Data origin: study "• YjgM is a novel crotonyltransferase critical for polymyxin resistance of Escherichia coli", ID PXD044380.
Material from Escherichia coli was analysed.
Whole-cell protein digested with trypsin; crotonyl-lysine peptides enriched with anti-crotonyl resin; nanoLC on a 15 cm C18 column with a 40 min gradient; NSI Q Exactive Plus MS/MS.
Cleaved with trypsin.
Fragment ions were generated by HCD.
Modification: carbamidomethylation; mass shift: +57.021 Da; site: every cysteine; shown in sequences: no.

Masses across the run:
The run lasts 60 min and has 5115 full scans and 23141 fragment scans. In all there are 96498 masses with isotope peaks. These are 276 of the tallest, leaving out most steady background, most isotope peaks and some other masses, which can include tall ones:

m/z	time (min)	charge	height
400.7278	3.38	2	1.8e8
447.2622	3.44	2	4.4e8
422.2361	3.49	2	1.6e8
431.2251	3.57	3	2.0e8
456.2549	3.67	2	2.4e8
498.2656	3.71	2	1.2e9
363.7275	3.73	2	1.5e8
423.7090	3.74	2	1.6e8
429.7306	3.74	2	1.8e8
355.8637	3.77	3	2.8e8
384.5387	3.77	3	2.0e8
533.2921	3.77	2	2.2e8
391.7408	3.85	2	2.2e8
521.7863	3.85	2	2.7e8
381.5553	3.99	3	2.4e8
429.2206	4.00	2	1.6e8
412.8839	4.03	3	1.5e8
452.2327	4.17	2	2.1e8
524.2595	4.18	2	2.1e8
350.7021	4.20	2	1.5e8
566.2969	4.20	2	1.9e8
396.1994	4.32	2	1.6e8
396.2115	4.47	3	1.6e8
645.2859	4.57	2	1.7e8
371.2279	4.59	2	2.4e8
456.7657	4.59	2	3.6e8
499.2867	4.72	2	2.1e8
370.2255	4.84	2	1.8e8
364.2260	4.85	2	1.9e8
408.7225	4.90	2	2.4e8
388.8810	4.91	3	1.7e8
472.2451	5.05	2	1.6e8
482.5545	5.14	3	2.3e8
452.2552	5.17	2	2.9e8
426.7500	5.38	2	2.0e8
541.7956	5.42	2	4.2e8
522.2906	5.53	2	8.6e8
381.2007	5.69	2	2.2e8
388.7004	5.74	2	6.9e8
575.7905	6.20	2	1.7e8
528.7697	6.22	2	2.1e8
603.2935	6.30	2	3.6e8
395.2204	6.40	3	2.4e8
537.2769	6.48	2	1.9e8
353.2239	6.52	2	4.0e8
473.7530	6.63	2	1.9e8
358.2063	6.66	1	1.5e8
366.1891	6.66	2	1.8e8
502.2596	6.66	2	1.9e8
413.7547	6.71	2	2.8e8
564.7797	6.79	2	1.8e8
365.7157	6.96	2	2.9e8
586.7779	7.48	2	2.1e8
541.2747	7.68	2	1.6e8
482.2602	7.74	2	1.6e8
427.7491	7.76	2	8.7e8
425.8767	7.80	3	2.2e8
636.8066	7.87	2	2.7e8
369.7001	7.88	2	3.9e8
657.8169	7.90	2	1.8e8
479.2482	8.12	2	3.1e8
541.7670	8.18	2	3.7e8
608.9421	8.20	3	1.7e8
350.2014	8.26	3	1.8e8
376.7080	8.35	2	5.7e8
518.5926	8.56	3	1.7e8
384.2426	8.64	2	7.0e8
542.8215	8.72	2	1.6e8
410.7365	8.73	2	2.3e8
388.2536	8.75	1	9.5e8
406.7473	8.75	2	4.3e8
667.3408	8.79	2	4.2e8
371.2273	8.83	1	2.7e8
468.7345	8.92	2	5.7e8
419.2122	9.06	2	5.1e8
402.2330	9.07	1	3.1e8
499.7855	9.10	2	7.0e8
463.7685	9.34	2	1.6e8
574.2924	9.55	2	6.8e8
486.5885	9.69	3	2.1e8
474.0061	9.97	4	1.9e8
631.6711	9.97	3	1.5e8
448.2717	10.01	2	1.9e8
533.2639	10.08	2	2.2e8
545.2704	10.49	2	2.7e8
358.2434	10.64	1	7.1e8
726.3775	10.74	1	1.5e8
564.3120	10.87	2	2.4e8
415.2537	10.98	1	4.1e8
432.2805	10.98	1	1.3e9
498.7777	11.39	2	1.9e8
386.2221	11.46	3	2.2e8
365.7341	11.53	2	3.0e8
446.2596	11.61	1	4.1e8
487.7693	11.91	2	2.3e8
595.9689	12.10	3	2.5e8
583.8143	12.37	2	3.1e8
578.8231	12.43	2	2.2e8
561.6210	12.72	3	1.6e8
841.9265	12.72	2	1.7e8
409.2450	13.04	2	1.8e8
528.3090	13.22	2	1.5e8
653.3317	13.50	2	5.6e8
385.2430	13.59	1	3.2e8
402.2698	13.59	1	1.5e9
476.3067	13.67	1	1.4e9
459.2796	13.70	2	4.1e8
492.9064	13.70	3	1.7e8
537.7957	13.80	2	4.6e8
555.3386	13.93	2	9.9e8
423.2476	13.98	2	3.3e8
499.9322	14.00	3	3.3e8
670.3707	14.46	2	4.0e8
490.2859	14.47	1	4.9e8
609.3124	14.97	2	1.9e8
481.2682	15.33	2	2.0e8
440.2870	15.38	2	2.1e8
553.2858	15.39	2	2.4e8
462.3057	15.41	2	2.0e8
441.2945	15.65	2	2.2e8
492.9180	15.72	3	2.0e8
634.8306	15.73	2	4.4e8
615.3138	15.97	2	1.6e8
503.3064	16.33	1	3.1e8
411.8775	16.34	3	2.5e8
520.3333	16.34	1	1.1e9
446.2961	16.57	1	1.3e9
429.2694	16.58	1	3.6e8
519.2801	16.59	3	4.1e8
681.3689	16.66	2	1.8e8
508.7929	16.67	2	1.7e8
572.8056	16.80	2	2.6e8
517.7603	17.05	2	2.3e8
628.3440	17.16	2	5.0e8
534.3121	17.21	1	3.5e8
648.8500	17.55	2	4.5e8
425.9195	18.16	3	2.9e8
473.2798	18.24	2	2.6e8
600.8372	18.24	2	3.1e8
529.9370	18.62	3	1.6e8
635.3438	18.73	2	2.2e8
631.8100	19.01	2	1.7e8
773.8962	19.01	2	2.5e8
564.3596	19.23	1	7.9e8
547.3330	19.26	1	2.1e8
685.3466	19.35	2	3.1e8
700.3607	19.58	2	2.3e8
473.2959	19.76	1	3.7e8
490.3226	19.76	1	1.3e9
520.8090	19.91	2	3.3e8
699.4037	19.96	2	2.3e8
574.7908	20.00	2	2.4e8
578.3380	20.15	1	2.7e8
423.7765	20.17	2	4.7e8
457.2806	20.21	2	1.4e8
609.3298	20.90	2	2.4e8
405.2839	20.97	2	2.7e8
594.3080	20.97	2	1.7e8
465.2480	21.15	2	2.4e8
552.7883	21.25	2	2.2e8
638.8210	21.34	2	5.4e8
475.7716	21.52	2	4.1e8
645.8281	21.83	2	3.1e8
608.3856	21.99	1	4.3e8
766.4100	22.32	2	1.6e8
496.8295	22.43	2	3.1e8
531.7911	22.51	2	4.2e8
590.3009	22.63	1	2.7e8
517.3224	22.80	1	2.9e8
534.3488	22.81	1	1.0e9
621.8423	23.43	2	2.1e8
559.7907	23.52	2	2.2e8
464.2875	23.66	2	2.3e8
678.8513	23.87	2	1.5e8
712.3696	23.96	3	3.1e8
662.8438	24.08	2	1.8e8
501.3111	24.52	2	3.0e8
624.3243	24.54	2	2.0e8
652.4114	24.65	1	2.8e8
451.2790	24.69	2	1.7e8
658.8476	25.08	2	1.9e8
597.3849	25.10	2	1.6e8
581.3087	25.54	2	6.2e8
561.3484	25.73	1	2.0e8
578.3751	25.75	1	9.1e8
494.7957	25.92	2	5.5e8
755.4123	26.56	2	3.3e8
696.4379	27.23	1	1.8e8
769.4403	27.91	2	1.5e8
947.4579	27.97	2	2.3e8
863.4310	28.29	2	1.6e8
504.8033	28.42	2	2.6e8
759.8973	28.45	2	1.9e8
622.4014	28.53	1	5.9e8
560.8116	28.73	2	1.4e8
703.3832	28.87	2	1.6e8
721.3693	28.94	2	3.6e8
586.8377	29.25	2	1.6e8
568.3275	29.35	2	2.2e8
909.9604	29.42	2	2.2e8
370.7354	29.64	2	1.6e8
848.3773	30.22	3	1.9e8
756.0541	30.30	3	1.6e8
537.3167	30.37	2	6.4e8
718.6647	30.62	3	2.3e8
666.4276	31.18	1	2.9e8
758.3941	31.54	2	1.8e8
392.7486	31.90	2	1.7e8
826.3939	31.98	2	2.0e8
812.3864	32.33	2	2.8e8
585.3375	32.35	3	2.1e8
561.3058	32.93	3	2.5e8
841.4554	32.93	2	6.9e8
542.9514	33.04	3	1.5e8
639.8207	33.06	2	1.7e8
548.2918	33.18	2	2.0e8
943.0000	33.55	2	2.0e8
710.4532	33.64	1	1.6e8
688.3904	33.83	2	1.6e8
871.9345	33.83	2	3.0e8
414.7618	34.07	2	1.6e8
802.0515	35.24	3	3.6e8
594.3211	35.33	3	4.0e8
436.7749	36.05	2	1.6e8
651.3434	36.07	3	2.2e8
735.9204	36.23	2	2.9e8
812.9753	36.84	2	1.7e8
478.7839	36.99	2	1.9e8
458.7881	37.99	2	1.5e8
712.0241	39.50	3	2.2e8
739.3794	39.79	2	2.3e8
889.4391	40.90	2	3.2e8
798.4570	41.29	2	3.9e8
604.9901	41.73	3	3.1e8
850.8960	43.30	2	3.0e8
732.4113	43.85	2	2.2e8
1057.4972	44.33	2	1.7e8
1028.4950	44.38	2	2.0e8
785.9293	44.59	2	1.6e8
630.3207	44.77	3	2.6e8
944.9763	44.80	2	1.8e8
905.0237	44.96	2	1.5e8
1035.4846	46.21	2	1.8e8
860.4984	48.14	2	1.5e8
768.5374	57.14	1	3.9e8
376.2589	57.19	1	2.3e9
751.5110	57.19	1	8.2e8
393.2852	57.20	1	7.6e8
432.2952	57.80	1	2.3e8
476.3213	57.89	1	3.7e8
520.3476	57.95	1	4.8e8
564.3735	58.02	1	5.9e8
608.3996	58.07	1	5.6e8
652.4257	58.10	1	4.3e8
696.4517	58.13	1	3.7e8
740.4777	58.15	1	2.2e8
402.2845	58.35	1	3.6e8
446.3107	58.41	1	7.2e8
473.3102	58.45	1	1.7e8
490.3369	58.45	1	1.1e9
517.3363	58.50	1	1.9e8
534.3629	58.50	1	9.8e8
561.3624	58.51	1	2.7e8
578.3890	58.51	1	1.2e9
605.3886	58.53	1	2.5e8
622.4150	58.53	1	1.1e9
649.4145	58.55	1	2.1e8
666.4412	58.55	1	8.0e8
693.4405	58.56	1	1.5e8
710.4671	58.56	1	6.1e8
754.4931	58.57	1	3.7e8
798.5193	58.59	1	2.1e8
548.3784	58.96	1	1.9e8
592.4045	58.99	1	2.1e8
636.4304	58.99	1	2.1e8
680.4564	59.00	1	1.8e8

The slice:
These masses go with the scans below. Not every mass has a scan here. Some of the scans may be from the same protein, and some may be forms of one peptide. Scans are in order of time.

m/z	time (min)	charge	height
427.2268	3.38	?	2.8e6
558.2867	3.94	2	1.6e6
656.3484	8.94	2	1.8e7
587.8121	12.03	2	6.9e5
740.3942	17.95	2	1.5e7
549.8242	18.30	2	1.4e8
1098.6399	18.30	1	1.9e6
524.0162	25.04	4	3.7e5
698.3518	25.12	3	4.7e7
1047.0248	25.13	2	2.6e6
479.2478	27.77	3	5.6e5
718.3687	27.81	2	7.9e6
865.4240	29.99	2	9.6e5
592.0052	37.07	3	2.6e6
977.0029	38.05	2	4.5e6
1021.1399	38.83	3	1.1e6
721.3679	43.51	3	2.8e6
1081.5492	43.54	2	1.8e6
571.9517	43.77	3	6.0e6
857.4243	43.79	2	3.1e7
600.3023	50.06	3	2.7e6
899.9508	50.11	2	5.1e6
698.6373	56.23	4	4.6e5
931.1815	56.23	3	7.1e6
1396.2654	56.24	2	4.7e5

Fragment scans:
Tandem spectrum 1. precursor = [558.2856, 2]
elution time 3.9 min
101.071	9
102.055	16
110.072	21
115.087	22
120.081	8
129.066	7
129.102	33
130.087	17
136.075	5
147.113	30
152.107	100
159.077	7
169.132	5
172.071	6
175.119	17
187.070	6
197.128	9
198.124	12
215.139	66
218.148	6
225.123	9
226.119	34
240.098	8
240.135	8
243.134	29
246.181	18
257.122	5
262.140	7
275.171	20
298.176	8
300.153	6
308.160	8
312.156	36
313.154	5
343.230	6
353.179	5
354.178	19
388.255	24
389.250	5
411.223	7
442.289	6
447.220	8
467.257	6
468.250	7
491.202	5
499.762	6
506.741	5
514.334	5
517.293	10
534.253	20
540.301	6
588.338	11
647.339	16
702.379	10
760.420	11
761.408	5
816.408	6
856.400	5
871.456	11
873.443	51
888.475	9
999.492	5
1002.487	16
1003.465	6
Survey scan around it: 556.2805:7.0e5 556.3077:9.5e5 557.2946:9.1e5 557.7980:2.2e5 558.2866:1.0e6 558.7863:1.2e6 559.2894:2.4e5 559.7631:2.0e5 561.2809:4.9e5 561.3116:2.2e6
Candidate peptides:
1. LEGNNAELGAK, very likely
Protein: Succinate--CoA ligase [ADP-forming] subunit beta (sucC, P0A838)
Peak identities:
215.139	a2
873.443	y9
129.102	y1-H2O
147.113	y1
243.134	b2
388.255	y4
275.171	y3
130.087	y1-NH3
1002.487	y10
102.055	E immonium
588.338	y6
517.293	y5
702.379	y7
225.123	b2-H2O
218.148	y2
300.153	b3

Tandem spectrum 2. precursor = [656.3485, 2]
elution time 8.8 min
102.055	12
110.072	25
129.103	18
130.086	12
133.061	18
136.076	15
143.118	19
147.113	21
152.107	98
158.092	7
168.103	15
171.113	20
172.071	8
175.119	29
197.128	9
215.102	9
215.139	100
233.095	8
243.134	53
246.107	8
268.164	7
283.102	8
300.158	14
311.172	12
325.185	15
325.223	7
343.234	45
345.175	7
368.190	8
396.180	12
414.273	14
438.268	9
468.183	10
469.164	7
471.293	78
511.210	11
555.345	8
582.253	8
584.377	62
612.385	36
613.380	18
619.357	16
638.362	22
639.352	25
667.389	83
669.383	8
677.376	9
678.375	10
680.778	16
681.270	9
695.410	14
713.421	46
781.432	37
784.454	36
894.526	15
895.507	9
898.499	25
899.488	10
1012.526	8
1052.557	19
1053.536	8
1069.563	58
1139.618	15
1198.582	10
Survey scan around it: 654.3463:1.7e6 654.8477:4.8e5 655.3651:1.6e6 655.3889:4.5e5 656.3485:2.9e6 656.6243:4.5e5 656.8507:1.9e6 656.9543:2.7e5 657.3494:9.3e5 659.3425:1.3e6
Compared with scan 1, the neutral mass is about 196.13 Da heavier. Shared peaks include scan 1's b2, b3 and y1. Moved by the same mass: scan 1's y2 to 414.273 (y3 here), y3 to 471.293 (y4 here), y4 to 584.377 (y5 here), y5 to 713.421 (y6 here), y6 to 784.454 (y7 here).
Candidate peptides:
1. LEGNNAELGAK[Crotonyl]K, near certain
Protein: Succinate--CoA ligase [ADP-forming] subunit beta (sucC, P0A838)
Peak identities:
215.139	a2
471.293	y4
584.377	y5
1069.563	y10
243.134	b2
713.421	y6
343.234	y2
784.454	y7
898.499	y8
147.113	y1
171.113	int(LG)
143.118	int(LG-CO)
129.103	y1-H2O
325.185	int(GAK[Crotonyl])
414.273	y3
695.410	y6-H2O
300.158	b3
130.086	y1-NH3
102.055	E immonium
511.210	b5-NH3
438.268	int(LGAK[Crotonyl])
582.253	b6-NH3
172.071	int(GN)
268.164	int(AK[Crotonyl])
325.223	y2-H2O

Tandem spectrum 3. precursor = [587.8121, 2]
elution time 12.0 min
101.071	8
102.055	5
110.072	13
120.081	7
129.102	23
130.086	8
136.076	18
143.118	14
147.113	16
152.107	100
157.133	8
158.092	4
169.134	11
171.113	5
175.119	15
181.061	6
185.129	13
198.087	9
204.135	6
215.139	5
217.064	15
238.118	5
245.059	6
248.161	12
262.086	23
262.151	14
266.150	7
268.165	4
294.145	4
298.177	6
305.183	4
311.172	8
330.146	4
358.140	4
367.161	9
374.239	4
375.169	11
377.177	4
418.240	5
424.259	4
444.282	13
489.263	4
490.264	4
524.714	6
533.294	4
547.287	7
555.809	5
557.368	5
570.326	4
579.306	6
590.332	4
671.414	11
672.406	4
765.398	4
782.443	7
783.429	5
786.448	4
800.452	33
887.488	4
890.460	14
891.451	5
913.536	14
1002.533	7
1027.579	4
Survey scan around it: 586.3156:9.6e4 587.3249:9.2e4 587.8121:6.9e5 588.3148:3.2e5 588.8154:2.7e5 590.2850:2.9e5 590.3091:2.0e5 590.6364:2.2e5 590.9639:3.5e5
Candidate peptides:
1. M[Oxidation]NIENLK[Crotonyl]TK, near certain
Protein: Protein GnsB (gnsB, P77695)
Peak identities:
800.452	y6
129.102	y1-H2O
262.086	b2
147.113	y1
913.536	y7
444.282	y3
248.161	y2
671.414	y5
375.169	b3
198.087	b2-CH4SO
311.172	b3-CH4SO
130.086	y1-NH3
782.443	y6-H2O
245.059	b2-NH3
783.429	y6-NH3
557.368	y4
102.055	E immonium
555.809	precursor-CH4SO++
1027.579	y8
358.140	b3-NH3
424.259	int(NLK[Crotonyl])

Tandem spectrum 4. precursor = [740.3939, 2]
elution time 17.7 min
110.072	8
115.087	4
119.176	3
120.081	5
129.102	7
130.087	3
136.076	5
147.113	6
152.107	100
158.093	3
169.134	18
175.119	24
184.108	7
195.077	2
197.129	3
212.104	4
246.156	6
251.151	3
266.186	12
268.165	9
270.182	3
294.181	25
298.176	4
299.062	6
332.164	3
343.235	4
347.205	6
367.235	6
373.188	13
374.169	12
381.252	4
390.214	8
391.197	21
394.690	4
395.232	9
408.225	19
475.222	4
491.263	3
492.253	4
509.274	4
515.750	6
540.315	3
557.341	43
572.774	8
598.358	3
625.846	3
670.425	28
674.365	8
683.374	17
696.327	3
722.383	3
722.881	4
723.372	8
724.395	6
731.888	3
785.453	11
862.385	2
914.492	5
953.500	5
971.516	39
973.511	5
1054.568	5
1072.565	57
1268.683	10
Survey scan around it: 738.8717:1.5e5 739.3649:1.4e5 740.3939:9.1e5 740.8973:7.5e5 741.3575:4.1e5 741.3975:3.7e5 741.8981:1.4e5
Candidate peptides:
1. NPK[Crotonyl]TGEDIPITAR, near certain
Protein: Integration host factor subunit alpha (ihfA, P0A6X9)
Peak identities:
1072.565	y10
557.341	y5
971.516	y9
670.425	y6
294.181	int(PK[Crotonyl])
175.119	y1
391.197	b3-NH3
408.225	b3
683.374	y12++
266.186	int(PK[Crotonyl]-CO)
785.453	y7
1268.683	y11
395.232	int(PK[Crotonyl]T)
674.365	y12-H2O++
390.214	b3-H2O
184.108	a2
347.205	y3
246.156	y2
914.492	y8
953.500	y9-H2O
298.176	int(K[Crotonyl]T)
212.104	b2
509.274	b4
158.093	y1-NH3
270.182	int(K[Crotonyl]T-CO)
491.263	b4-H2O
540.315	y5-NH3
731.888	precursor-NH3++
625.846	y11-H2O++
195.077	b2-NH3

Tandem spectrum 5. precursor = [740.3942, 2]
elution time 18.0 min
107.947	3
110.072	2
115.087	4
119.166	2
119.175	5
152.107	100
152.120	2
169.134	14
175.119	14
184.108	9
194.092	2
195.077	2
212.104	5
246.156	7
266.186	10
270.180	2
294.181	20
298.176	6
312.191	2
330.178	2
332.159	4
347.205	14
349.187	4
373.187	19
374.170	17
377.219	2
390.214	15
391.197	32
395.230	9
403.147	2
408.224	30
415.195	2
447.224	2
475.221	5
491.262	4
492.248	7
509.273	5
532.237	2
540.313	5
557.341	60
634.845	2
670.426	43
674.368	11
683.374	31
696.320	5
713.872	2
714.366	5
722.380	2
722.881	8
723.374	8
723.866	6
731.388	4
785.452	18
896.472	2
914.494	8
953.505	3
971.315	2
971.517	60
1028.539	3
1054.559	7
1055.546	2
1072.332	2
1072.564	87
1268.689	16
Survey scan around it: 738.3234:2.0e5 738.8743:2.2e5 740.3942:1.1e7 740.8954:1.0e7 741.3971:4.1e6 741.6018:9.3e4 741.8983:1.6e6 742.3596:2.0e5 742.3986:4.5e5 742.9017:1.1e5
The same precursor as scan 4 and at about the same time. The peaks in common include that scan's y5, y6, y7, y8, y9, y10, y11 and y12++.
Candidate peptides:
1. NPK[Crotonyl]TGEDIPITAR, near certain
Protein: Integration host factor subunit alpha (ihfA, P0A6X9)
Peak identities:
1072.564	y10
971.517	y9
557.341	y5
670.426	y6
391.197	b3-NH3
683.374	y12++
408.224	b3
294.181	int(PK[Crotonyl])
785.452	y7
1268.689	y11
390.214	b3-H2O
175.119	y1
347.205	y3
674.368	y12-H2O++
266.186	int(PK[Crotonyl]-CO)
395.230	int(PK[Crotonyl]T)
184.108	a2
914.494	y8
492.248	b4-NH3
246.156	y2
1054.559	y10-H2O
298.176	int(K[Crotonyl]T)
540.313	y5-NH3
212.104	b2
509.273	b4
696.320	int(PK[Crotonyl]TGED)
491.262	b4-H2O
731.388	precursor-H2O++
953.505	y9-H2O
330.178	y3-NH3
634.845	y11++
270.180	int(K[Crotonyl]T-CO)
1055.546	y10-NH3
195.077	b2-NH3
403.147	int(TGED)
377.219	int(PK[Crotonyl]T-H2O)
312.191	int(PIT)
194.092	b2-H2O

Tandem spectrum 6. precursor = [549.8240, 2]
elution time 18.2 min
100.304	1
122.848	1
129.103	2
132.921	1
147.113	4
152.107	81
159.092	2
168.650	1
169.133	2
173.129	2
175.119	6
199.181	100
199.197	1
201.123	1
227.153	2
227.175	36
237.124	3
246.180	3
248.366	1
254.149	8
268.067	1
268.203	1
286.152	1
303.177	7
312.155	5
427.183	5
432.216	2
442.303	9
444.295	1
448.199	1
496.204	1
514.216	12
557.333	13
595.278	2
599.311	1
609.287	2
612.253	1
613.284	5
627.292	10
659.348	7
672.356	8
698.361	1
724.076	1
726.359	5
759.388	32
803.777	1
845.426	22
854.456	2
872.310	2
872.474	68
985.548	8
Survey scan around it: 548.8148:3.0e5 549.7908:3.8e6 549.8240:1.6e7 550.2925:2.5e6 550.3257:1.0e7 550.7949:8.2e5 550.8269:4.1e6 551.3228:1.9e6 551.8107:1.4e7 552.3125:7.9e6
Candidate peptides:
1. IILSDDK[Crotonyl]VK, near certain
Protein: Succinate--CoA ligase [ADP-forming] subunit beta (sucC, P0A838)
Peak identities:
199.181	a2
872.474	y7
227.175	b2
759.388	y6
557.333	y4
514.216	int(SDDK[Crotonyl])
442.303	y3
672.356	y5
985.548	y8
312.155	int(DK[Crotonyl])
427.183	int(DDK[Crotonyl])
147.113	y1
246.180	y2
129.103	y1-H2O
854.456	y7-H2O
173.129	int(LS-CO)
201.123	int(LS)

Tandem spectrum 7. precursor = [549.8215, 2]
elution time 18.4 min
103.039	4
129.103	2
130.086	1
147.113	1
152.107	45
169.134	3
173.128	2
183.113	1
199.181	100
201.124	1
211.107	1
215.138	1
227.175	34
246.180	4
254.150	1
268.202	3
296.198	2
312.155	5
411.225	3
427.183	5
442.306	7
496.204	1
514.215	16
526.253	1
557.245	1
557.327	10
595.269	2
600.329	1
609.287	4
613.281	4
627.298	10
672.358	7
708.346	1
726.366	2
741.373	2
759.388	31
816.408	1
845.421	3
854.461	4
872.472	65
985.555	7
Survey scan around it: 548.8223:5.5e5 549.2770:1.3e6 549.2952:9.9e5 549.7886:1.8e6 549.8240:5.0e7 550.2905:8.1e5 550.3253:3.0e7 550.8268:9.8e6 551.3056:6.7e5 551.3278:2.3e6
The same precursor as scan 6 and at about the same time. Recurring here: that scan's y1, y2, y3, y4, y5, y6, y7 and y8.
Candidate peptides:
1. IILSDDK[Crotonyl]VK, near certain
Protein: Succinate--CoA ligase [ADP-forming] subunit beta (sucC, P0A838)
Peak identities:
199.181	a2
872.472	y7
227.175	b2
759.388	y6
514.215	int(SDDK[Crotonyl])
557.327	y4
672.358	y5
442.306	y3
985.555	y8
312.155	int(DK[Crotonyl])
427.183	int(DDK[Crotonyl])
854.461	y7-H2O
246.180	y2
411.225	int(DK[Crotonyl]V)
268.202	int(K[Crotonyl]V-CO)
173.128	int(LS-CO)
129.103	y1-H2O
296.198	int(K[Crotonyl]V)
741.373	y6-H2O
526.253	int(DDK[Crotonyl]V)
147.113	y1
201.124	int(LS)
130.086	y1-NH3
183.113	int(LS-H2O)

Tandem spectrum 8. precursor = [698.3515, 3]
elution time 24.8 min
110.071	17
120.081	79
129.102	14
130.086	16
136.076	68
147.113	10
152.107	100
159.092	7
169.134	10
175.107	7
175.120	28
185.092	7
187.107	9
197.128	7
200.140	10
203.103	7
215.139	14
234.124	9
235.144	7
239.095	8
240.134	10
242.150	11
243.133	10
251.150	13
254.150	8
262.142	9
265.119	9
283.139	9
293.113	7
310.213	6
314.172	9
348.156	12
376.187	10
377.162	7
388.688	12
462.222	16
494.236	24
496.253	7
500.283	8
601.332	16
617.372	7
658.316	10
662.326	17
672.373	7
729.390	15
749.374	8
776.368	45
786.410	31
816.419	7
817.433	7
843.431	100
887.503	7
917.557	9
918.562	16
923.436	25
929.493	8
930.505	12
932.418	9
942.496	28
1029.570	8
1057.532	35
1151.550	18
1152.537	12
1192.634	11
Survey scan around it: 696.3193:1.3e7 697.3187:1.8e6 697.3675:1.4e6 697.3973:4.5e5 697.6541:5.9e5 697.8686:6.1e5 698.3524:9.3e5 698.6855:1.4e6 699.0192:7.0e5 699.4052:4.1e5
Candidate peptides:
1. LHGGEPANFLDVGGGATK[Crotonyl]ER, near certain
Protein: Succinate--CoA ligase [ADP-forming] subunit beta (sucC, P0A838)
Peak identities:
843.431	y8
120.081	F immonium
776.368	b8
1057.532	y10
786.410	y7
942.496	y9
175.120	y1
923.436	b9
494.236	b5
1151.550	b11
662.326	b7
110.071	H immonium
462.222	b9++
601.332	y4
729.390	y6
251.150	b2
388.688	b8++
376.187	int(FLD)
658.316	int(PANFLD)
283.139	int(PAN)
500.283	y3
672.373	y5

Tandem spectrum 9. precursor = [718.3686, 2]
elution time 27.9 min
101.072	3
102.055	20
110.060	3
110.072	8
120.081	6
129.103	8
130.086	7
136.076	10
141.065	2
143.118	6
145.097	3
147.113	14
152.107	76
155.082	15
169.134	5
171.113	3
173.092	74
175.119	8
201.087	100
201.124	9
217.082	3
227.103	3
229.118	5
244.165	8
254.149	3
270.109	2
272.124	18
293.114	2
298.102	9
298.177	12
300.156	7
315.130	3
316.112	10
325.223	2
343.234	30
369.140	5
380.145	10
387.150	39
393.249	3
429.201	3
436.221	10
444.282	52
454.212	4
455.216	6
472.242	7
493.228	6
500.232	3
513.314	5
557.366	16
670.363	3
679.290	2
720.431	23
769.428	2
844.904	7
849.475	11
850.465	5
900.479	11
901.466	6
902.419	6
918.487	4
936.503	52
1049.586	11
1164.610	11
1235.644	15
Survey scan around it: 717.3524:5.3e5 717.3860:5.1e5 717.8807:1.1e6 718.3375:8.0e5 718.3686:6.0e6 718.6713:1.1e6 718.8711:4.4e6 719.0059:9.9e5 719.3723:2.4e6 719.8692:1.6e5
Candidate peptides:
1. AEADISEYITK[Crotonyl]K, near certain
Protein: Protein GnsB (gnsB, P77695)
Peak identities:
201.087	b2
173.092	a2
444.282	y3
936.503	y7
387.150	b4
343.234	y2
720.431	y5
102.055	E immonium
272.124	b3
557.366	y4
1235.644	y10
147.113	y1
298.177	int(TK[Crotonyl])
1164.610	y9
1049.586	y8
849.475	y6
316.112	int(EAD)
380.145	int(SEY)
136.076	Y immonium
298.102	int(EAD-H2O)
201.124	int(IS)
129.103	y1-H2O
130.086	y1-NH3
472.242	a5
300.156	int(ADI)
493.228	int(ISEY)
229.118	int(DI)
369.140	b4-H2O
918.487	y7-H2O
217.082	int(SE)
429.201	int(EADI)
500.232	b5
325.223	y2-H2O
293.114	int(EY)

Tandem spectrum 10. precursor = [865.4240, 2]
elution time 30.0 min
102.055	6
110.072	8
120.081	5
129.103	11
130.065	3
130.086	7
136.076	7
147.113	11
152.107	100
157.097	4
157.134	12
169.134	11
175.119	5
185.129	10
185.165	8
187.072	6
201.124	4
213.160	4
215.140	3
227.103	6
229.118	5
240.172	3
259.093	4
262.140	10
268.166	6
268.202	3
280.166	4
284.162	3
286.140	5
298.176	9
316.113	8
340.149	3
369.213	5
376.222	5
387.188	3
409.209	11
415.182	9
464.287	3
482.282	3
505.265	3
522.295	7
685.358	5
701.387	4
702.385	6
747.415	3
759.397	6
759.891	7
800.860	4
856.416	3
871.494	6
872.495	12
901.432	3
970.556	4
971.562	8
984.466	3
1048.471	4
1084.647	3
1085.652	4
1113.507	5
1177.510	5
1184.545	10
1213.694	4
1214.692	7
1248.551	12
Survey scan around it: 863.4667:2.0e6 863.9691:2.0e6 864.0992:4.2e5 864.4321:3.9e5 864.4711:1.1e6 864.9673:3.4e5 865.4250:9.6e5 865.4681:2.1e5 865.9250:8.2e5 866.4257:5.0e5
Candidate peptides:
1. ALTK[Crotonyl]AEM[Oxidation]SEYLFDK, near certain
Protein: Integration host factor subunit alpha (ihfA, P0A6X9)
Peak identities:
157.134	a2
1248.551	y10
129.103	y1-H2O
147.113	y1
409.209	y3
1184.545	y10-CH4SO
185.129	b2
262.140	y2
522.295	y4
130.086	y1-NH3
136.076	Y immonium
268.166	b3-H2O
102.055	E immonium
120.081	F immonium
1177.510	y9
1113.507	y9-CH4SO
685.358	y5
369.213	int(TK[Crotonyl]A)
1048.471	y8
901.432	y7
464.287	b4-H2O
984.466	y8-CH4SO
505.265	y4-NH3
856.416	precursor-H2O++

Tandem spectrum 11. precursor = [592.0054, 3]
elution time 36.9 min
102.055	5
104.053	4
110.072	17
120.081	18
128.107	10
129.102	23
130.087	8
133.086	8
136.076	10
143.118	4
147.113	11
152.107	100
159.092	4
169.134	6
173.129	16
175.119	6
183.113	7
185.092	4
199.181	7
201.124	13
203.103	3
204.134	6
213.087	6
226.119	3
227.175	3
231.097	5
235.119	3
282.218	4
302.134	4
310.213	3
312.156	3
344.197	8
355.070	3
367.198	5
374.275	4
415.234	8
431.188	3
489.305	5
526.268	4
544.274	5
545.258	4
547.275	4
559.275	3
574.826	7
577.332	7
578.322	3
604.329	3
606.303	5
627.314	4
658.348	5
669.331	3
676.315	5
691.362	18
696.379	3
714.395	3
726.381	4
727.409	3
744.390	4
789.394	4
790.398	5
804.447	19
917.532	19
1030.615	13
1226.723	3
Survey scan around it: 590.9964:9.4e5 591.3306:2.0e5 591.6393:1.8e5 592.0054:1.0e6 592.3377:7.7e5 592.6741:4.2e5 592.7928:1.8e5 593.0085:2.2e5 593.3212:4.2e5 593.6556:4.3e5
Candidate peptides:
1. VTEAFK[Crotonyl]IILSDDKVK, near certain
Protein: Succinate--CoA ligase [ADP-forming] subunit beta (sucC, P0A838)
Peak identities:
129.102	y1-H2O
917.532	y8
804.447	y7
691.362	y6
120.081	F immonium
173.129	a2
201.124	b2
1030.615	y9
147.113	y1
130.087	y1-NH3
415.234	int(AFK[Crotonyl])
577.332	b10-NH3++
183.113	b2-H2O
489.305	y4
544.274	int(EAFK[Crotonyl])
102.055	E immonium
374.275	y3
302.134	int(TEA)
744.390	b6
726.381	b6-H2O
604.329	y5
312.156	b3-H2O

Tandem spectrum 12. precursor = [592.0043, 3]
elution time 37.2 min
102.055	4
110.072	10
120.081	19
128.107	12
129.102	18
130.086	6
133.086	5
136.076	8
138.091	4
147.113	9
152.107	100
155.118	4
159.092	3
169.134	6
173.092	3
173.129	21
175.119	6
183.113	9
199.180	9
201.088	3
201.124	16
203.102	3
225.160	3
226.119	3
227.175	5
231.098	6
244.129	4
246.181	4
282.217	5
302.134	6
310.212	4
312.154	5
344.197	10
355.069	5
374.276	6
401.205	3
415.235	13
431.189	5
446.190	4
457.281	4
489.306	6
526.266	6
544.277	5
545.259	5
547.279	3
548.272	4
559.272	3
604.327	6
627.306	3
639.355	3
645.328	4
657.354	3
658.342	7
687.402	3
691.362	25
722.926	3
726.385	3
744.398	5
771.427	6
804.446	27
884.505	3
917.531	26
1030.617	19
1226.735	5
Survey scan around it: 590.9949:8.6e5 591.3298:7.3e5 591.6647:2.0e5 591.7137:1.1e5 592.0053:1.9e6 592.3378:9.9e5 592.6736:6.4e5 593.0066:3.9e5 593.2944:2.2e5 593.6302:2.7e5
The same precursor as scan 11 and at about the same time. Shared peaks include that scan's y1, y3, y4, y5, y6, y7, y8 and y9.
Candidate peptides:
1. VTEAFK[Crotonyl]IILSDDKVK, near certain
Protein: Succinate--CoA ligase [ADP-forming] subunit beta (sucC, P0A838)
Peak identities:
804.446	y7
917.531	y8
691.362	y6
173.129	a2
1030.617	y9
120.081	F immonium
129.102	y1-H2O
201.124	b2
415.235	int(AFK[Crotonyl])
344.197	int(FK[Crotonyl])
147.113	y1
183.113	b2-H2O
199.180	int(II-CO)
302.134	int(TEA)
130.086	y1-NH3
231.098	int(TE)
489.306	y4
604.327	y5
374.276	y3
544.277	int(EAFK[Crotonyl])
227.175	int(II)
282.217	int(K[Crotonyl]I-CO)
312.154	b3-H2O
744.398	b6
1226.735	y10
548.272	b5
457.281	int(FK[Crotonyl]I)
244.129	int(DK)
446.190	int(SDDK)
246.181	y2
102.055	E immonium
310.212	int(K[Crotonyl]I)
203.102	int(TE-CO)
201.088	int(EA)
401.205	b4
722.926	y12++
726.385	b6-H2O
687.402	y11++
173.092	int(EA-CO)

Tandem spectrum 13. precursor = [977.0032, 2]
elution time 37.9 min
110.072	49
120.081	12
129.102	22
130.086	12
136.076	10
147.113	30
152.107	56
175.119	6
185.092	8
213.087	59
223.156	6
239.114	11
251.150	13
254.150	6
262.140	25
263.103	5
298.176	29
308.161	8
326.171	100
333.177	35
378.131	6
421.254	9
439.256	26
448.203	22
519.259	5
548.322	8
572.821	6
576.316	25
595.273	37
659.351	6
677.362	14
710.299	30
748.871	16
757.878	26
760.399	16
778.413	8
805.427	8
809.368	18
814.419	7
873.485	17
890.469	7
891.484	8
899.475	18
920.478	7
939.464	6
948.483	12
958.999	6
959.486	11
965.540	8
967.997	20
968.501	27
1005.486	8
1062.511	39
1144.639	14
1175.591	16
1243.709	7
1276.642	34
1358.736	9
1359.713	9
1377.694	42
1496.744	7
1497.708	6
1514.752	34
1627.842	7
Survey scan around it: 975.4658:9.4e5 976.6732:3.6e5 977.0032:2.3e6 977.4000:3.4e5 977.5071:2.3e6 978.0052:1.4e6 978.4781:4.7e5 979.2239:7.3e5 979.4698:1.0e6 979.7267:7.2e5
Candidate peptides: not identified

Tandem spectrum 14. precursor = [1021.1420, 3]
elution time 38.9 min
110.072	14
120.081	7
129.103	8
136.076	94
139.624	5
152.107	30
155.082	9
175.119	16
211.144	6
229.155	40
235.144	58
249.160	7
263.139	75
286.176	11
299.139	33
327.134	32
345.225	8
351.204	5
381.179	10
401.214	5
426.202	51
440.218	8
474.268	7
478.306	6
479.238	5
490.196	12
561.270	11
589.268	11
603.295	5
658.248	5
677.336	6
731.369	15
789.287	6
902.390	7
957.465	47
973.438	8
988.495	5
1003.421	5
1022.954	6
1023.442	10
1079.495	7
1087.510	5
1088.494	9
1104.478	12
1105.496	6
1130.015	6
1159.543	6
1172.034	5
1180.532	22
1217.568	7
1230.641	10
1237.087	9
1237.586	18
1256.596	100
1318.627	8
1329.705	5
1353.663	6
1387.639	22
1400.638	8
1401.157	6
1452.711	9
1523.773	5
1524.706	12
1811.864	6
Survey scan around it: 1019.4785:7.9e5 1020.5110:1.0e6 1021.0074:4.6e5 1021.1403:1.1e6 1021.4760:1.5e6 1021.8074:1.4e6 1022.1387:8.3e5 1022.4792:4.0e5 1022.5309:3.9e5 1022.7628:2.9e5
Candidate peptides: unknown

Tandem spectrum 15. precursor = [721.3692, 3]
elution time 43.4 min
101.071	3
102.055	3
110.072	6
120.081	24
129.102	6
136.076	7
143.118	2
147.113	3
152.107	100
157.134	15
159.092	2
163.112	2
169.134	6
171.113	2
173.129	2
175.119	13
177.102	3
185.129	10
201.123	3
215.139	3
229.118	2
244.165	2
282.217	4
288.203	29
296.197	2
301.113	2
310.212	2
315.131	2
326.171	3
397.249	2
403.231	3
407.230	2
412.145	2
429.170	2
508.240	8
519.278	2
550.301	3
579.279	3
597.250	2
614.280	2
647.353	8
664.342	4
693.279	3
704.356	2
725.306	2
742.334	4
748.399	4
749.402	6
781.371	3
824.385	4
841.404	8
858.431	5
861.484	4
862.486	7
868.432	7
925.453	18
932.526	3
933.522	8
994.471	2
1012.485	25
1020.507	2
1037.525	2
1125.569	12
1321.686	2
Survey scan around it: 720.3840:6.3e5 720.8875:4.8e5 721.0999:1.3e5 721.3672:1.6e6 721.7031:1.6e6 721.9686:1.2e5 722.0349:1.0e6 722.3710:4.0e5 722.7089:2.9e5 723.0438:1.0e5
Candidate peptides:
1. ALENGEQVK[Crotonyl]LSGFGNFDLR, near certain
Protein: Integration host factor subunit alpha (ihfA, P0A6X9)
Peak identities:
288.203	y2
1012.485	y9
120.081	F immonium
925.453	y8
157.134	a2
175.119	y1
1125.569	y10
185.129	b2
841.404	b8
868.432	y7
664.342	y5
282.217	int(K[Crotonyl]L-CO)
824.385	b8-NH3
742.334	b7
403.231	y3
102.055	E immonium
201.123	int(LS)
101.071	Q immonium
550.301	y4
310.212	int(K[Crotonyl]L)
229.118	int(DL)
725.306	b7-NH3
597.250	b6-NH3
301.113	int(ENG)
1037.525	b9
296.197	int(VK[Crotonyl])
1321.686	y11
315.131	int(GEQ)
1020.507	b9-NH3
173.129	int(LS-CO)
429.170	int(NGEQ)
614.280	b6
994.471	y9-H2O

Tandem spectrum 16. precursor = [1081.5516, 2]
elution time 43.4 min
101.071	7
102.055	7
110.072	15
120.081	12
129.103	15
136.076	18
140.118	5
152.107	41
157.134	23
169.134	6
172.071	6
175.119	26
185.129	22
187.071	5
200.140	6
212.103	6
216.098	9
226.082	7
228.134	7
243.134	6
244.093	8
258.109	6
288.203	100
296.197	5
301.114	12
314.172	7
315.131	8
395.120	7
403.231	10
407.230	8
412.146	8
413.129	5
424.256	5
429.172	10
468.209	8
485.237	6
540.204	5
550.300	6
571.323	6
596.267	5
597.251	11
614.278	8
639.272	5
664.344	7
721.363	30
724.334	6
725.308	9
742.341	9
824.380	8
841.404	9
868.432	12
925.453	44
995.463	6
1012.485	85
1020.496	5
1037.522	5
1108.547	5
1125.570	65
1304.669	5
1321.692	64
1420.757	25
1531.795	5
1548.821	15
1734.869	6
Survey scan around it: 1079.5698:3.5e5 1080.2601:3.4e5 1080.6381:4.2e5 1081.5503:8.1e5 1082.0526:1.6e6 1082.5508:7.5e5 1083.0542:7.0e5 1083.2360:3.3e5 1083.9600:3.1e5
The same neutral mass as scan 15, at another charge and at about the same time. Recurring here: scan 15's y3, y4, y5, y7, y8, y9, y10 and y11.
Candidate peptides:
1. ALENGEQVK[Crotonyl]LSGFGNFDLR, near certain
Protein: Integration host factor subunit alpha (ihfA, P0A6X9)
Peak identities:
288.203	y2
1012.485	y9
1125.570	y10
1321.692	y11
925.453	y8
721.363	y6
175.119	y1
1420.757	y12
157.134	a2
185.129	b2
1548.821	y13
120.081	F immonium
301.114	int(ENG)
868.432	y7
597.251	b6-NH3
403.231	y3
429.172	int(NGEQ)
725.308	b7-NH3
841.404	b8
742.341	b7
216.098	int(EN-CO)
824.380	b8-NH3
468.209	b5-NH3
614.278	b6
315.131	int(GEQ)
244.093	int(EN)
314.172	b3
664.344	y5
102.055	E immonium
101.071	Q immonium
228.134	int(QV)
226.082	int(EN-H2O)
200.140	int(QV-CO)
550.300	y4
485.237	b5
172.071	int(NG)
243.134	int(LE)
995.463	y9-NH3
1734.869	y15
258.109	int(EQ)
1108.547	y10-NH3
1531.795	y13-NH3
1020.496	b9-NH3
1304.669	y11-NH3
187.071	int(GE)
424.256	int(QVK[Crotonyl])
596.267	b6-H2O
1037.522	b9
296.197	int(VK[Crotonyl])

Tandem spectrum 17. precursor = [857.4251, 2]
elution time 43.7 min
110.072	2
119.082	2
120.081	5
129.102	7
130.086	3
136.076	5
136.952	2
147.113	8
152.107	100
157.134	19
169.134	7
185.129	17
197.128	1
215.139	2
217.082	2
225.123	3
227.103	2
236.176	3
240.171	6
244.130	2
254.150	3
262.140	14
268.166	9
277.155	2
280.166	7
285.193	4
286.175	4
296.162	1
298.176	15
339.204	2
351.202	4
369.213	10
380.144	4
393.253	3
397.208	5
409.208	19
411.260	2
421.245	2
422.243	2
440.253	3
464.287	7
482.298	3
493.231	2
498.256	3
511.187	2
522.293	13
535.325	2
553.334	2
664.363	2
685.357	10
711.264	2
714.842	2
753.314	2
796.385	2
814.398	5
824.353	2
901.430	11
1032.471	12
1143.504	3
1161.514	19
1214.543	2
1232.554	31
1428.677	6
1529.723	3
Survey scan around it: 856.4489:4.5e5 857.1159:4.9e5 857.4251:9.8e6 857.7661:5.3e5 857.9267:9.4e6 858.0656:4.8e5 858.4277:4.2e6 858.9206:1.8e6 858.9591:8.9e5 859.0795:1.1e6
Relative to scan 10, this peptide measures about 16.00 Da lighter. Recurring here: that scan's b2, y1, y2, y3, y4, y5 and y7. Shifted by that mass: that scan's y8 to 1032.471, y9 to 1161.514, y10 to 1232.554.
Candidate peptides:
1. ALTK[Crotonyl]AEMSEYLFDK, near certain
Protein: Integration host factor subunit alpha (ihfA, P0A6X9)
Peak identities:
1232.554	y10
409.208	y3
1161.514	y9
157.134	a2
185.129	b2
298.176	int(TK[Crotonyl])
262.140	y2
522.293	y4
1032.471	y8
901.430	y7
685.357	y5
369.213	int(TK[Crotonyl]A)
268.166	b3-H2O
147.113	y1
280.166	int(TK[Crotonyl]-H2O)
129.102	y1-H2O
464.287	b4-H2O
1428.677	y11
136.076	Y immonium
120.081	F immonium
814.398	y6
397.208	int(K[Crotonyl]AE)
380.144	int(SEY)
286.175	b3
351.202	int(TK[Crotonyl]A-H2O)
1529.723	y12
130.086	y1-NH3
1143.504	y9-H2O
498.256	int(TK[Crotonyl]AE)
482.298	b4
393.253	int(LTK[Crotonyl]-H2O)
277.155	int(YL)
535.325	b5-H2O
244.130	y2-H2O
664.363	b6-H2O
553.334	b5
493.231	int(SEYL)
1214.543	y10-H2O
714.842	y11++
796.385	b7-NH3
215.139	int(LT)
511.187	int(MSEY)
217.082	int(SE)
411.260	int(LTK[Crotonyl])
197.128	int(LT-H2O)

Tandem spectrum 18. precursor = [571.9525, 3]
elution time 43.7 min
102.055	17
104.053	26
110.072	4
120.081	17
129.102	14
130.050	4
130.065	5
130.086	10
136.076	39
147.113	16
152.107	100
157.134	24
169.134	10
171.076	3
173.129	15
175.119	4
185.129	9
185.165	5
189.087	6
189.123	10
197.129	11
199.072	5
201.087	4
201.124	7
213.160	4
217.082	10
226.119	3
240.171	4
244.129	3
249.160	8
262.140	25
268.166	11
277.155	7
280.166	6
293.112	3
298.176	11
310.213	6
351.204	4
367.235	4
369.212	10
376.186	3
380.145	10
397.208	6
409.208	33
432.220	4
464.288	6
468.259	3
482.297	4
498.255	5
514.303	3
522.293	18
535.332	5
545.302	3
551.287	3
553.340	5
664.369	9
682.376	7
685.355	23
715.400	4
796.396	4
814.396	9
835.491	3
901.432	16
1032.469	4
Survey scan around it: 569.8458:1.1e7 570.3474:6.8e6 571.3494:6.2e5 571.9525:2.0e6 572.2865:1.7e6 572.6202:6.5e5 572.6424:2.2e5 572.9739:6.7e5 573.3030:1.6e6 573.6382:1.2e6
Same neutral mass as scan 17, in a different charge state and at about the same time. Shared peaks include that scan's y1, y2, y3, y4, y5, y6, y7 and y8.
Candidate peptides:
1. ALTK[Crotonyl]AEMSEYLFDK, near certain
Protein: Integration host factor subunit alpha (ihfA, P0A6X9)
Peak identities:
136.076	Y immonium
409.208	y3
104.053	M immonium
262.140	y2
157.134	a2
685.355	y5
522.293	y4
120.081	F immonium
102.055	E immonium
147.113	y1
901.432	y7
129.102	y1-H2O
268.166	b3-H2O
298.176	int(TK[Crotonyl])
217.082	int(SE)
130.086	y1-NH3
380.145	int(SEY)
369.212	int(TK[Crotonyl]A)
814.396	y6
185.129	b2
664.369	b6-H2O
249.160	int(YL-CO)
682.376	b6
277.155	int(YL)
464.288	b4-H2O
189.087	int(SE-CO)
280.166	int(TK[Crotonyl]-H2O)
397.208	int(K[Crotonyl]AE)
498.255	int(TK[Crotonyl]AE)
553.340	b5
199.072	int(SE-H2O)
482.297	b4
796.396	b7-NH3
1032.469	y8
351.204	int(TK[Crotonyl]A-H2O)
201.087	int(AE)
293.112	int(EY)
376.186	int(LFD)
244.129	y2-H2O

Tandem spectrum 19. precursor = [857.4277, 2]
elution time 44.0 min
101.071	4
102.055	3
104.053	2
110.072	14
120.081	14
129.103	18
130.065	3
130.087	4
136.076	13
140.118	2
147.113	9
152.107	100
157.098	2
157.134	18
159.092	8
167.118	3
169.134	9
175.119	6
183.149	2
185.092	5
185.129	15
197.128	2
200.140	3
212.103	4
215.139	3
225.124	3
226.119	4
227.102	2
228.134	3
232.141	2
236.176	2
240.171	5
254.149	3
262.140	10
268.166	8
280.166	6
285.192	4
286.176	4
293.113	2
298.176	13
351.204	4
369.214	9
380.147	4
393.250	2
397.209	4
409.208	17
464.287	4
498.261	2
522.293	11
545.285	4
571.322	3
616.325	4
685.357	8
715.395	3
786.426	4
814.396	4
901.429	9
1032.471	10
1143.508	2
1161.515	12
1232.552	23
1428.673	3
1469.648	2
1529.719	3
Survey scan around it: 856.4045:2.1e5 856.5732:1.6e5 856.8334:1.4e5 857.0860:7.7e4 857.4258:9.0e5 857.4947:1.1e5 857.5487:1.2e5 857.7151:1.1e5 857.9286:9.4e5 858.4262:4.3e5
The same neutral mass as scan 18, at another charge and at about the same time. Shared peaks include that scan's y1, y2, y3, y4, y5, y6, y7 and y8.
Candidate peptides:
1. ALTK[Crotonyl]AEMSEYLFDK, near certain
Protein: Integration host factor subunit alpha (ihfA, P0A6X9)
Peak identities:
1232.552	y10
129.103	y1-H2O
157.134	a2
409.208	y3
185.129	b2
120.081	F immonium
298.176	int(TK[Crotonyl])
136.076	Y immonium
1161.515	y9
522.293	y4
262.140	y2
1032.471	y8
147.113	y1
369.214	int(TK[Crotonyl]A)
901.429	y7
685.357	y5
268.166	b3-H2O
280.166	int(TK[Crotonyl]-H2O)
130.087	y1-NH3
464.287	b4-H2O
397.209	int(K[Crotonyl]AE)
814.396	y6
380.147	int(SEY)
351.204	int(TK[Crotonyl]A-H2O)
286.176	b3
1428.673	y11
102.055	E immonium
215.139	int(LT)
167.118	b2-H2O
1529.719	y12
197.128	int(LT-H2O)
1143.508	y9-H2O
293.113	int(EY)
104.053	M immonium

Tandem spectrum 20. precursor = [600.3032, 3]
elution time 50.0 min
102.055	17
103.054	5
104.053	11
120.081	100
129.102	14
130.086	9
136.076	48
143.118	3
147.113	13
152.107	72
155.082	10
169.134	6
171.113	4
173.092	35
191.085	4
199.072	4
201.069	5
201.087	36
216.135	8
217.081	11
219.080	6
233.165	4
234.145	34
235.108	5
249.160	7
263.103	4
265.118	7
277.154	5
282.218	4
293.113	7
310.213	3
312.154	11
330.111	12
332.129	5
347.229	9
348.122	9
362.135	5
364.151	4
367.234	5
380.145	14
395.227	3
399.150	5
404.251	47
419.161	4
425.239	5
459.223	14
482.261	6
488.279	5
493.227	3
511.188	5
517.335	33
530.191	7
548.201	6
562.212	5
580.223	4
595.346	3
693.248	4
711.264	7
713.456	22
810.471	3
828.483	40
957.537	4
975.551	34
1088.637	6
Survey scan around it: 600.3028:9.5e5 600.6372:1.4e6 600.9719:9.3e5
Candidate peptides:
1. AEMSEYLFDK[Crotonyl]LGLSK, near certain
Protein: Integration host factor subunit alpha (ihfA, P0A6X9)
Peak identities:
120.081	F immonium
136.076	Y immonium
404.251	y4
828.483	y7
201.087	b2
173.092	a2
975.551	y8
234.145	y2
517.335	y5
713.456	y6
102.055	E immonium
380.145	int(SEY)
459.223	int(FDK[Crotonyl])
129.102	y1-H2O
147.113	y1
330.111	int(EMS-H2O)
104.053	M immonium
312.154	int(DK[Crotonyl])
217.081	int(SE)
347.229	y3
130.086	y1-NH3
348.122	int(EMS)
216.135	y2-H2O
249.160	int(YL-CO)
711.264	b6
293.113	int(EY)
265.118	int(EY-CO)
530.191	b5-H2O
548.201	b5
1088.637	y9
219.080	int(MS)
482.261	int(DK[Crotonyl]LG)
332.129	b3
235.108	int(FD-CO)
425.239	int(DK[Crotonyl]L)
277.154	int(YL)
367.234	int(K[Crotonyl]LG)
511.188	int(MSEY)
362.135	int(SEY-H2O)
488.279	y8++
201.069	int(MS-H2O)
263.103	int(FD)
171.113	int(LG)
199.072	int(SE-H2O)
282.218	int(K[Crotonyl]L-CO)
191.085	int(MS-CO)
957.537	y8-H2O
419.161	b4
810.471	y7-H2O
310.213	int(K[Crotonyl]L)
493.227	int(SEYL)
143.118	int(LG-CO)

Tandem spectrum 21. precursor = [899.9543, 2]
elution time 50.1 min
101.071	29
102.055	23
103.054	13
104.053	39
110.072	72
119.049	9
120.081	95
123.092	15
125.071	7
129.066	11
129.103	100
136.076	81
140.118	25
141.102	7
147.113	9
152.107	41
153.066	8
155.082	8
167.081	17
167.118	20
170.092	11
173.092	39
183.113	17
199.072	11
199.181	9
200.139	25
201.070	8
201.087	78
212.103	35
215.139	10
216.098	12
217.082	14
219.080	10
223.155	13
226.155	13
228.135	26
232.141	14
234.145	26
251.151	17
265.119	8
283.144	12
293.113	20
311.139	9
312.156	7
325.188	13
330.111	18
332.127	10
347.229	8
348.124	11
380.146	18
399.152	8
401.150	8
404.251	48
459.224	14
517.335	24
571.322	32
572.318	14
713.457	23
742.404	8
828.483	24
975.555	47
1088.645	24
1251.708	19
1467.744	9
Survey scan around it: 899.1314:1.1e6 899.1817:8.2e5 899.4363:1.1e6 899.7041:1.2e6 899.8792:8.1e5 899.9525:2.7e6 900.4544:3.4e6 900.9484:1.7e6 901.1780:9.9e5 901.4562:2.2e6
The same neutral mass as scan 20, at another charge and at about the same time. Shared peaks include scan 20's y2, y3, y4, y5, y6, y7, y8 and y9.
Candidate peptides:
1. AEMSEYLFDK[Crotonyl]LGLSK, near certain
Protein: Integration host factor subunit alpha (ihfA, P0A6X9)
Peak identities:
129.103	y1-H2O
120.081	F immonium
136.076	Y immonium
201.087	b2
404.251	y4
975.555	y8
104.053	M immonium
173.092	a2
234.145	y2
517.335	y5
1088.645	y9
828.483	y7
102.055	E immonium
713.457	y6
293.113	int(EY)
1251.708	y10
330.111	int(EMS-H2O)
380.146	int(SEY)
459.224	int(FDK[Crotonyl])
217.082	int(SE)
199.072	int(SE-H2O)
348.124	int(EMS)
219.080	int(MS)
332.127	b3
147.113	y1
347.229	y3
265.119	int(EY-CO)
201.070	int(MS-H2O)
401.150	b4-H2O
312.156	int(DK[Crotonyl])

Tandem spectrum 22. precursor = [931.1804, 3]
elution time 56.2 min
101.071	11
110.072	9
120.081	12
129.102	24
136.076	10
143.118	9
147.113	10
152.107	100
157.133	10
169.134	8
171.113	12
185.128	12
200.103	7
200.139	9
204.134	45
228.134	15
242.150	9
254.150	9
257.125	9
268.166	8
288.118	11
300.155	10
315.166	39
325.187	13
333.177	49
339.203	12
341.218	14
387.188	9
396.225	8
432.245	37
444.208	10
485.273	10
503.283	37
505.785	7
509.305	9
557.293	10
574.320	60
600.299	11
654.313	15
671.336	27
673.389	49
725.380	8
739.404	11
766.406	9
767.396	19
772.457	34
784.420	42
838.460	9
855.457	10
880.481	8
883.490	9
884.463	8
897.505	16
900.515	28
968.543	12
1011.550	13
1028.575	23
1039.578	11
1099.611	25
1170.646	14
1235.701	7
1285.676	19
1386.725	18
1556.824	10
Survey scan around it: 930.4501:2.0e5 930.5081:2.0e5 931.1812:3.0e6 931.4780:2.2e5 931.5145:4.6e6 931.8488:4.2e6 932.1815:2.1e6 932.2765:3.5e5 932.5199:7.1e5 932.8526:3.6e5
Candidate peptides:
1. LADSGLNIIAAK[Crotonyl]GLTDAAQQVVAAVEGK, near certain
Protein: Succinate--CoA ligase [ADP-forming] subunit beta (sucC, P0A838)
Peak identities:
574.320	y6
673.389	y7
333.177	y3
204.134	y2
784.420	b8
315.166	y3-H2O
432.245	y4
503.283	y5
772.457	y8
900.515	y9
671.336	b7
1099.611	y11
129.102	y1-H2O
1028.575	y10
1285.676	y13
767.396	b8-NH3
1386.725	y14
897.505	b9
654.313	b7-NH3
228.134	int(LN)
341.218	int(LNI)
1170.646	y12
1011.550	y10-NH3
325.187	int(AK[Crotonyl]G)
171.113	int(GL)
968.543	b10
339.203	int(AAK[Crotonyl])
185.128	b2
1039.578	b11
288.118	int(TDA)
101.071	Q immonium
557.293	b6
444.208	b5
147.113	y1
157.133	a2
485.273	y5-H2O
1556.824	y16
300.155	b3
143.118	int(GL-CO)
387.188	b4
766.406	b8-H2O
200.139	int(LN-CO)
257.125	int(QQ)
254.150	int(K[Crotonyl]G)
242.150	int(VAA)
883.490	y9-NH3
268.166	int(AK[Crotonyl])
396.225	int(AAK[Crotonyl]G)
880.481	b9-NH3
1235.701	b12
200.103	int(AQ)
505.785	y10-H2O++

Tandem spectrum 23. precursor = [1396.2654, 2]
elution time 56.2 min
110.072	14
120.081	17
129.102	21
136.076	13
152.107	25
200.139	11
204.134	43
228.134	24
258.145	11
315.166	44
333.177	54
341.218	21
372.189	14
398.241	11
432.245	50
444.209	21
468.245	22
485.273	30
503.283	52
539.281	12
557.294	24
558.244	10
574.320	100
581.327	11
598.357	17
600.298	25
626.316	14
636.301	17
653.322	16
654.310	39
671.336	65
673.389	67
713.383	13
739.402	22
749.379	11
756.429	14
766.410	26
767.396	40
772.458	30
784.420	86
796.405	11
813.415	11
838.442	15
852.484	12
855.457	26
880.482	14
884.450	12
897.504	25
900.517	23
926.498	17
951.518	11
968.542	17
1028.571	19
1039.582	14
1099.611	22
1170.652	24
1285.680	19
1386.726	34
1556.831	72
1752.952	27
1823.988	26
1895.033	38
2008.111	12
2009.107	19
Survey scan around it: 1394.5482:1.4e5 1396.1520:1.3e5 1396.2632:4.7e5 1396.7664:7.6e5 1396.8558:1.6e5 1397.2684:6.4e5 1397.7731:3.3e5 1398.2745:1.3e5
The same neutral mass as scan 22, in a different charge state and at about the same time. The peaks in common include scan 22's y8, y9, y10, y11, y12, y13, y14 and y16.
Candidate peptides:
1. LADSGLNIIAAK[Crotonyl]GLTDAAQQVVAAVEGK, near certain
Protein: Succinate--CoA ligase [ADP-forming] subunit beta (sucC, P0A838)
Peak identities:
574.320	y6
784.420	b8
1556.831	y16
673.389	y7
671.336	b7
333.177	y3
503.283	y5
432.245	y4
315.166	y3-H2O
204.134	y2
767.396	b8-NH3
654.310	b7-NH3
1895.033	y19
1386.726	y14
485.273	y5-H2O
772.458	y8
1752.952	y17
1823.988	y18
766.410	b8-H2O
897.504	b9
228.134	int(LN)
1170.652	y12
557.294	b6
900.517	y9
1099.611	y11
129.102	y1-H2O
341.218	int(LNI)
444.209	b5
1028.571	y10
1285.680	y13
2009.107	y20 13C
968.542	b10
653.322	b7-H2O
838.442	b17-NH3++
880.482	b9-NH3
372.189	int(SGLN)
1039.582	b11
756.429	a8
539.281	b6-H2O
2008.111	y20
398.241	int(GLNI)
200.139	int(LN-CO)
258.145	int(SGL)
951.518	b10-NH3

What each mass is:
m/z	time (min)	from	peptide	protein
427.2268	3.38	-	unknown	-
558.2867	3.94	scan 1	LEGNNAELGAK	sucC
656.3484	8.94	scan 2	LEGNNAELGAK[Crotonyl]K	sucC
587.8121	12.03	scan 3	M[Oxidation]NIENLK[Crotonyl]TK	gnsB
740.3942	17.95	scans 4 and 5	NPK[Crotonyl]TGEDIPITAR	ihfA
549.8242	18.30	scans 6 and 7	IILSDDK[Crotonyl]VK	sucC
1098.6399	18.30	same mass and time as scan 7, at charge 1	IILSDDK[Crotonyl]VK	sucC
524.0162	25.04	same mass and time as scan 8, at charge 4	LHGGEPANFLDVGGGATK[Crotonyl]ER	sucC
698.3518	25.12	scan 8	LHGGEPANFLDVGGGATK[Crotonyl]ER	sucC
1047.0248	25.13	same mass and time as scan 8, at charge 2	LHGGEPANFLDVGGGATK[Crotonyl]ER	sucC
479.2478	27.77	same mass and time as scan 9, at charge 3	AEADISEYITK[Crotonyl]K	gnsB
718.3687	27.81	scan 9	AEADISEYITK[Crotonyl]K	gnsB
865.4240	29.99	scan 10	ALTK[Crotonyl]AEM[Oxidation]SEYLFDK	ihfA
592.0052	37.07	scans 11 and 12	VTEAFK[Crotonyl]IILSDDKVK	sucC
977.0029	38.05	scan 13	unknown	-
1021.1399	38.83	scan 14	unknown	-
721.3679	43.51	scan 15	ALENGEQVK[Crotonyl]LSGFGNFDLR	ihfA
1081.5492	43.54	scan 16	ALENGEQVK[Crotonyl]LSGFGNFDLR	ihfA
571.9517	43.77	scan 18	ALTK[Crotonyl]AEMSEYLFDK	ihfA
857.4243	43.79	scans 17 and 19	ALTK[Crotonyl]AEMSEYLFDK	ihfA
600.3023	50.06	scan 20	AEMSEYLFDK[Crotonyl]LGLSK	ihfA
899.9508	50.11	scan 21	AEMSEYLFDK[Crotonyl]LGLSK	ihfA
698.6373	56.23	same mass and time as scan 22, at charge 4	LADSGLNIIAAK[Crotonyl]GLTDAAQQVVAAVEGK	sucC
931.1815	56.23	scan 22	LADSGLNIIAAK[Crotonyl]GLTDAAQQVVAAVEGK	sucC
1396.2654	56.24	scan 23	LADSGLNIIAAK[Crotonyl]GLTDAAQQVVAAVEGK	sucC

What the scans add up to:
- Scans 1, 2, 6, 7, 8, 11, 12, 22 and 23: 6 peptides of Succinate--CoA ligase [ADP-forming] subunit beta (sucC, P0A838). These scans cover residues 278-312 and 349-388 of its 388 residues.
- Scans 3 and 9: 2 peptides of Protein GnsB (gnsB, P77695). These scans cover residues 1-21 of its 57 residues.
- Scans 4, 5, 10, 15, 16, 17, 18, 19, 20 and 21: 4 peptides of Integration host factor subunit alpha (ihfA, P0A6X9). These scans cover residues 2-20, 37-55 and 64-76 of its 99 residues.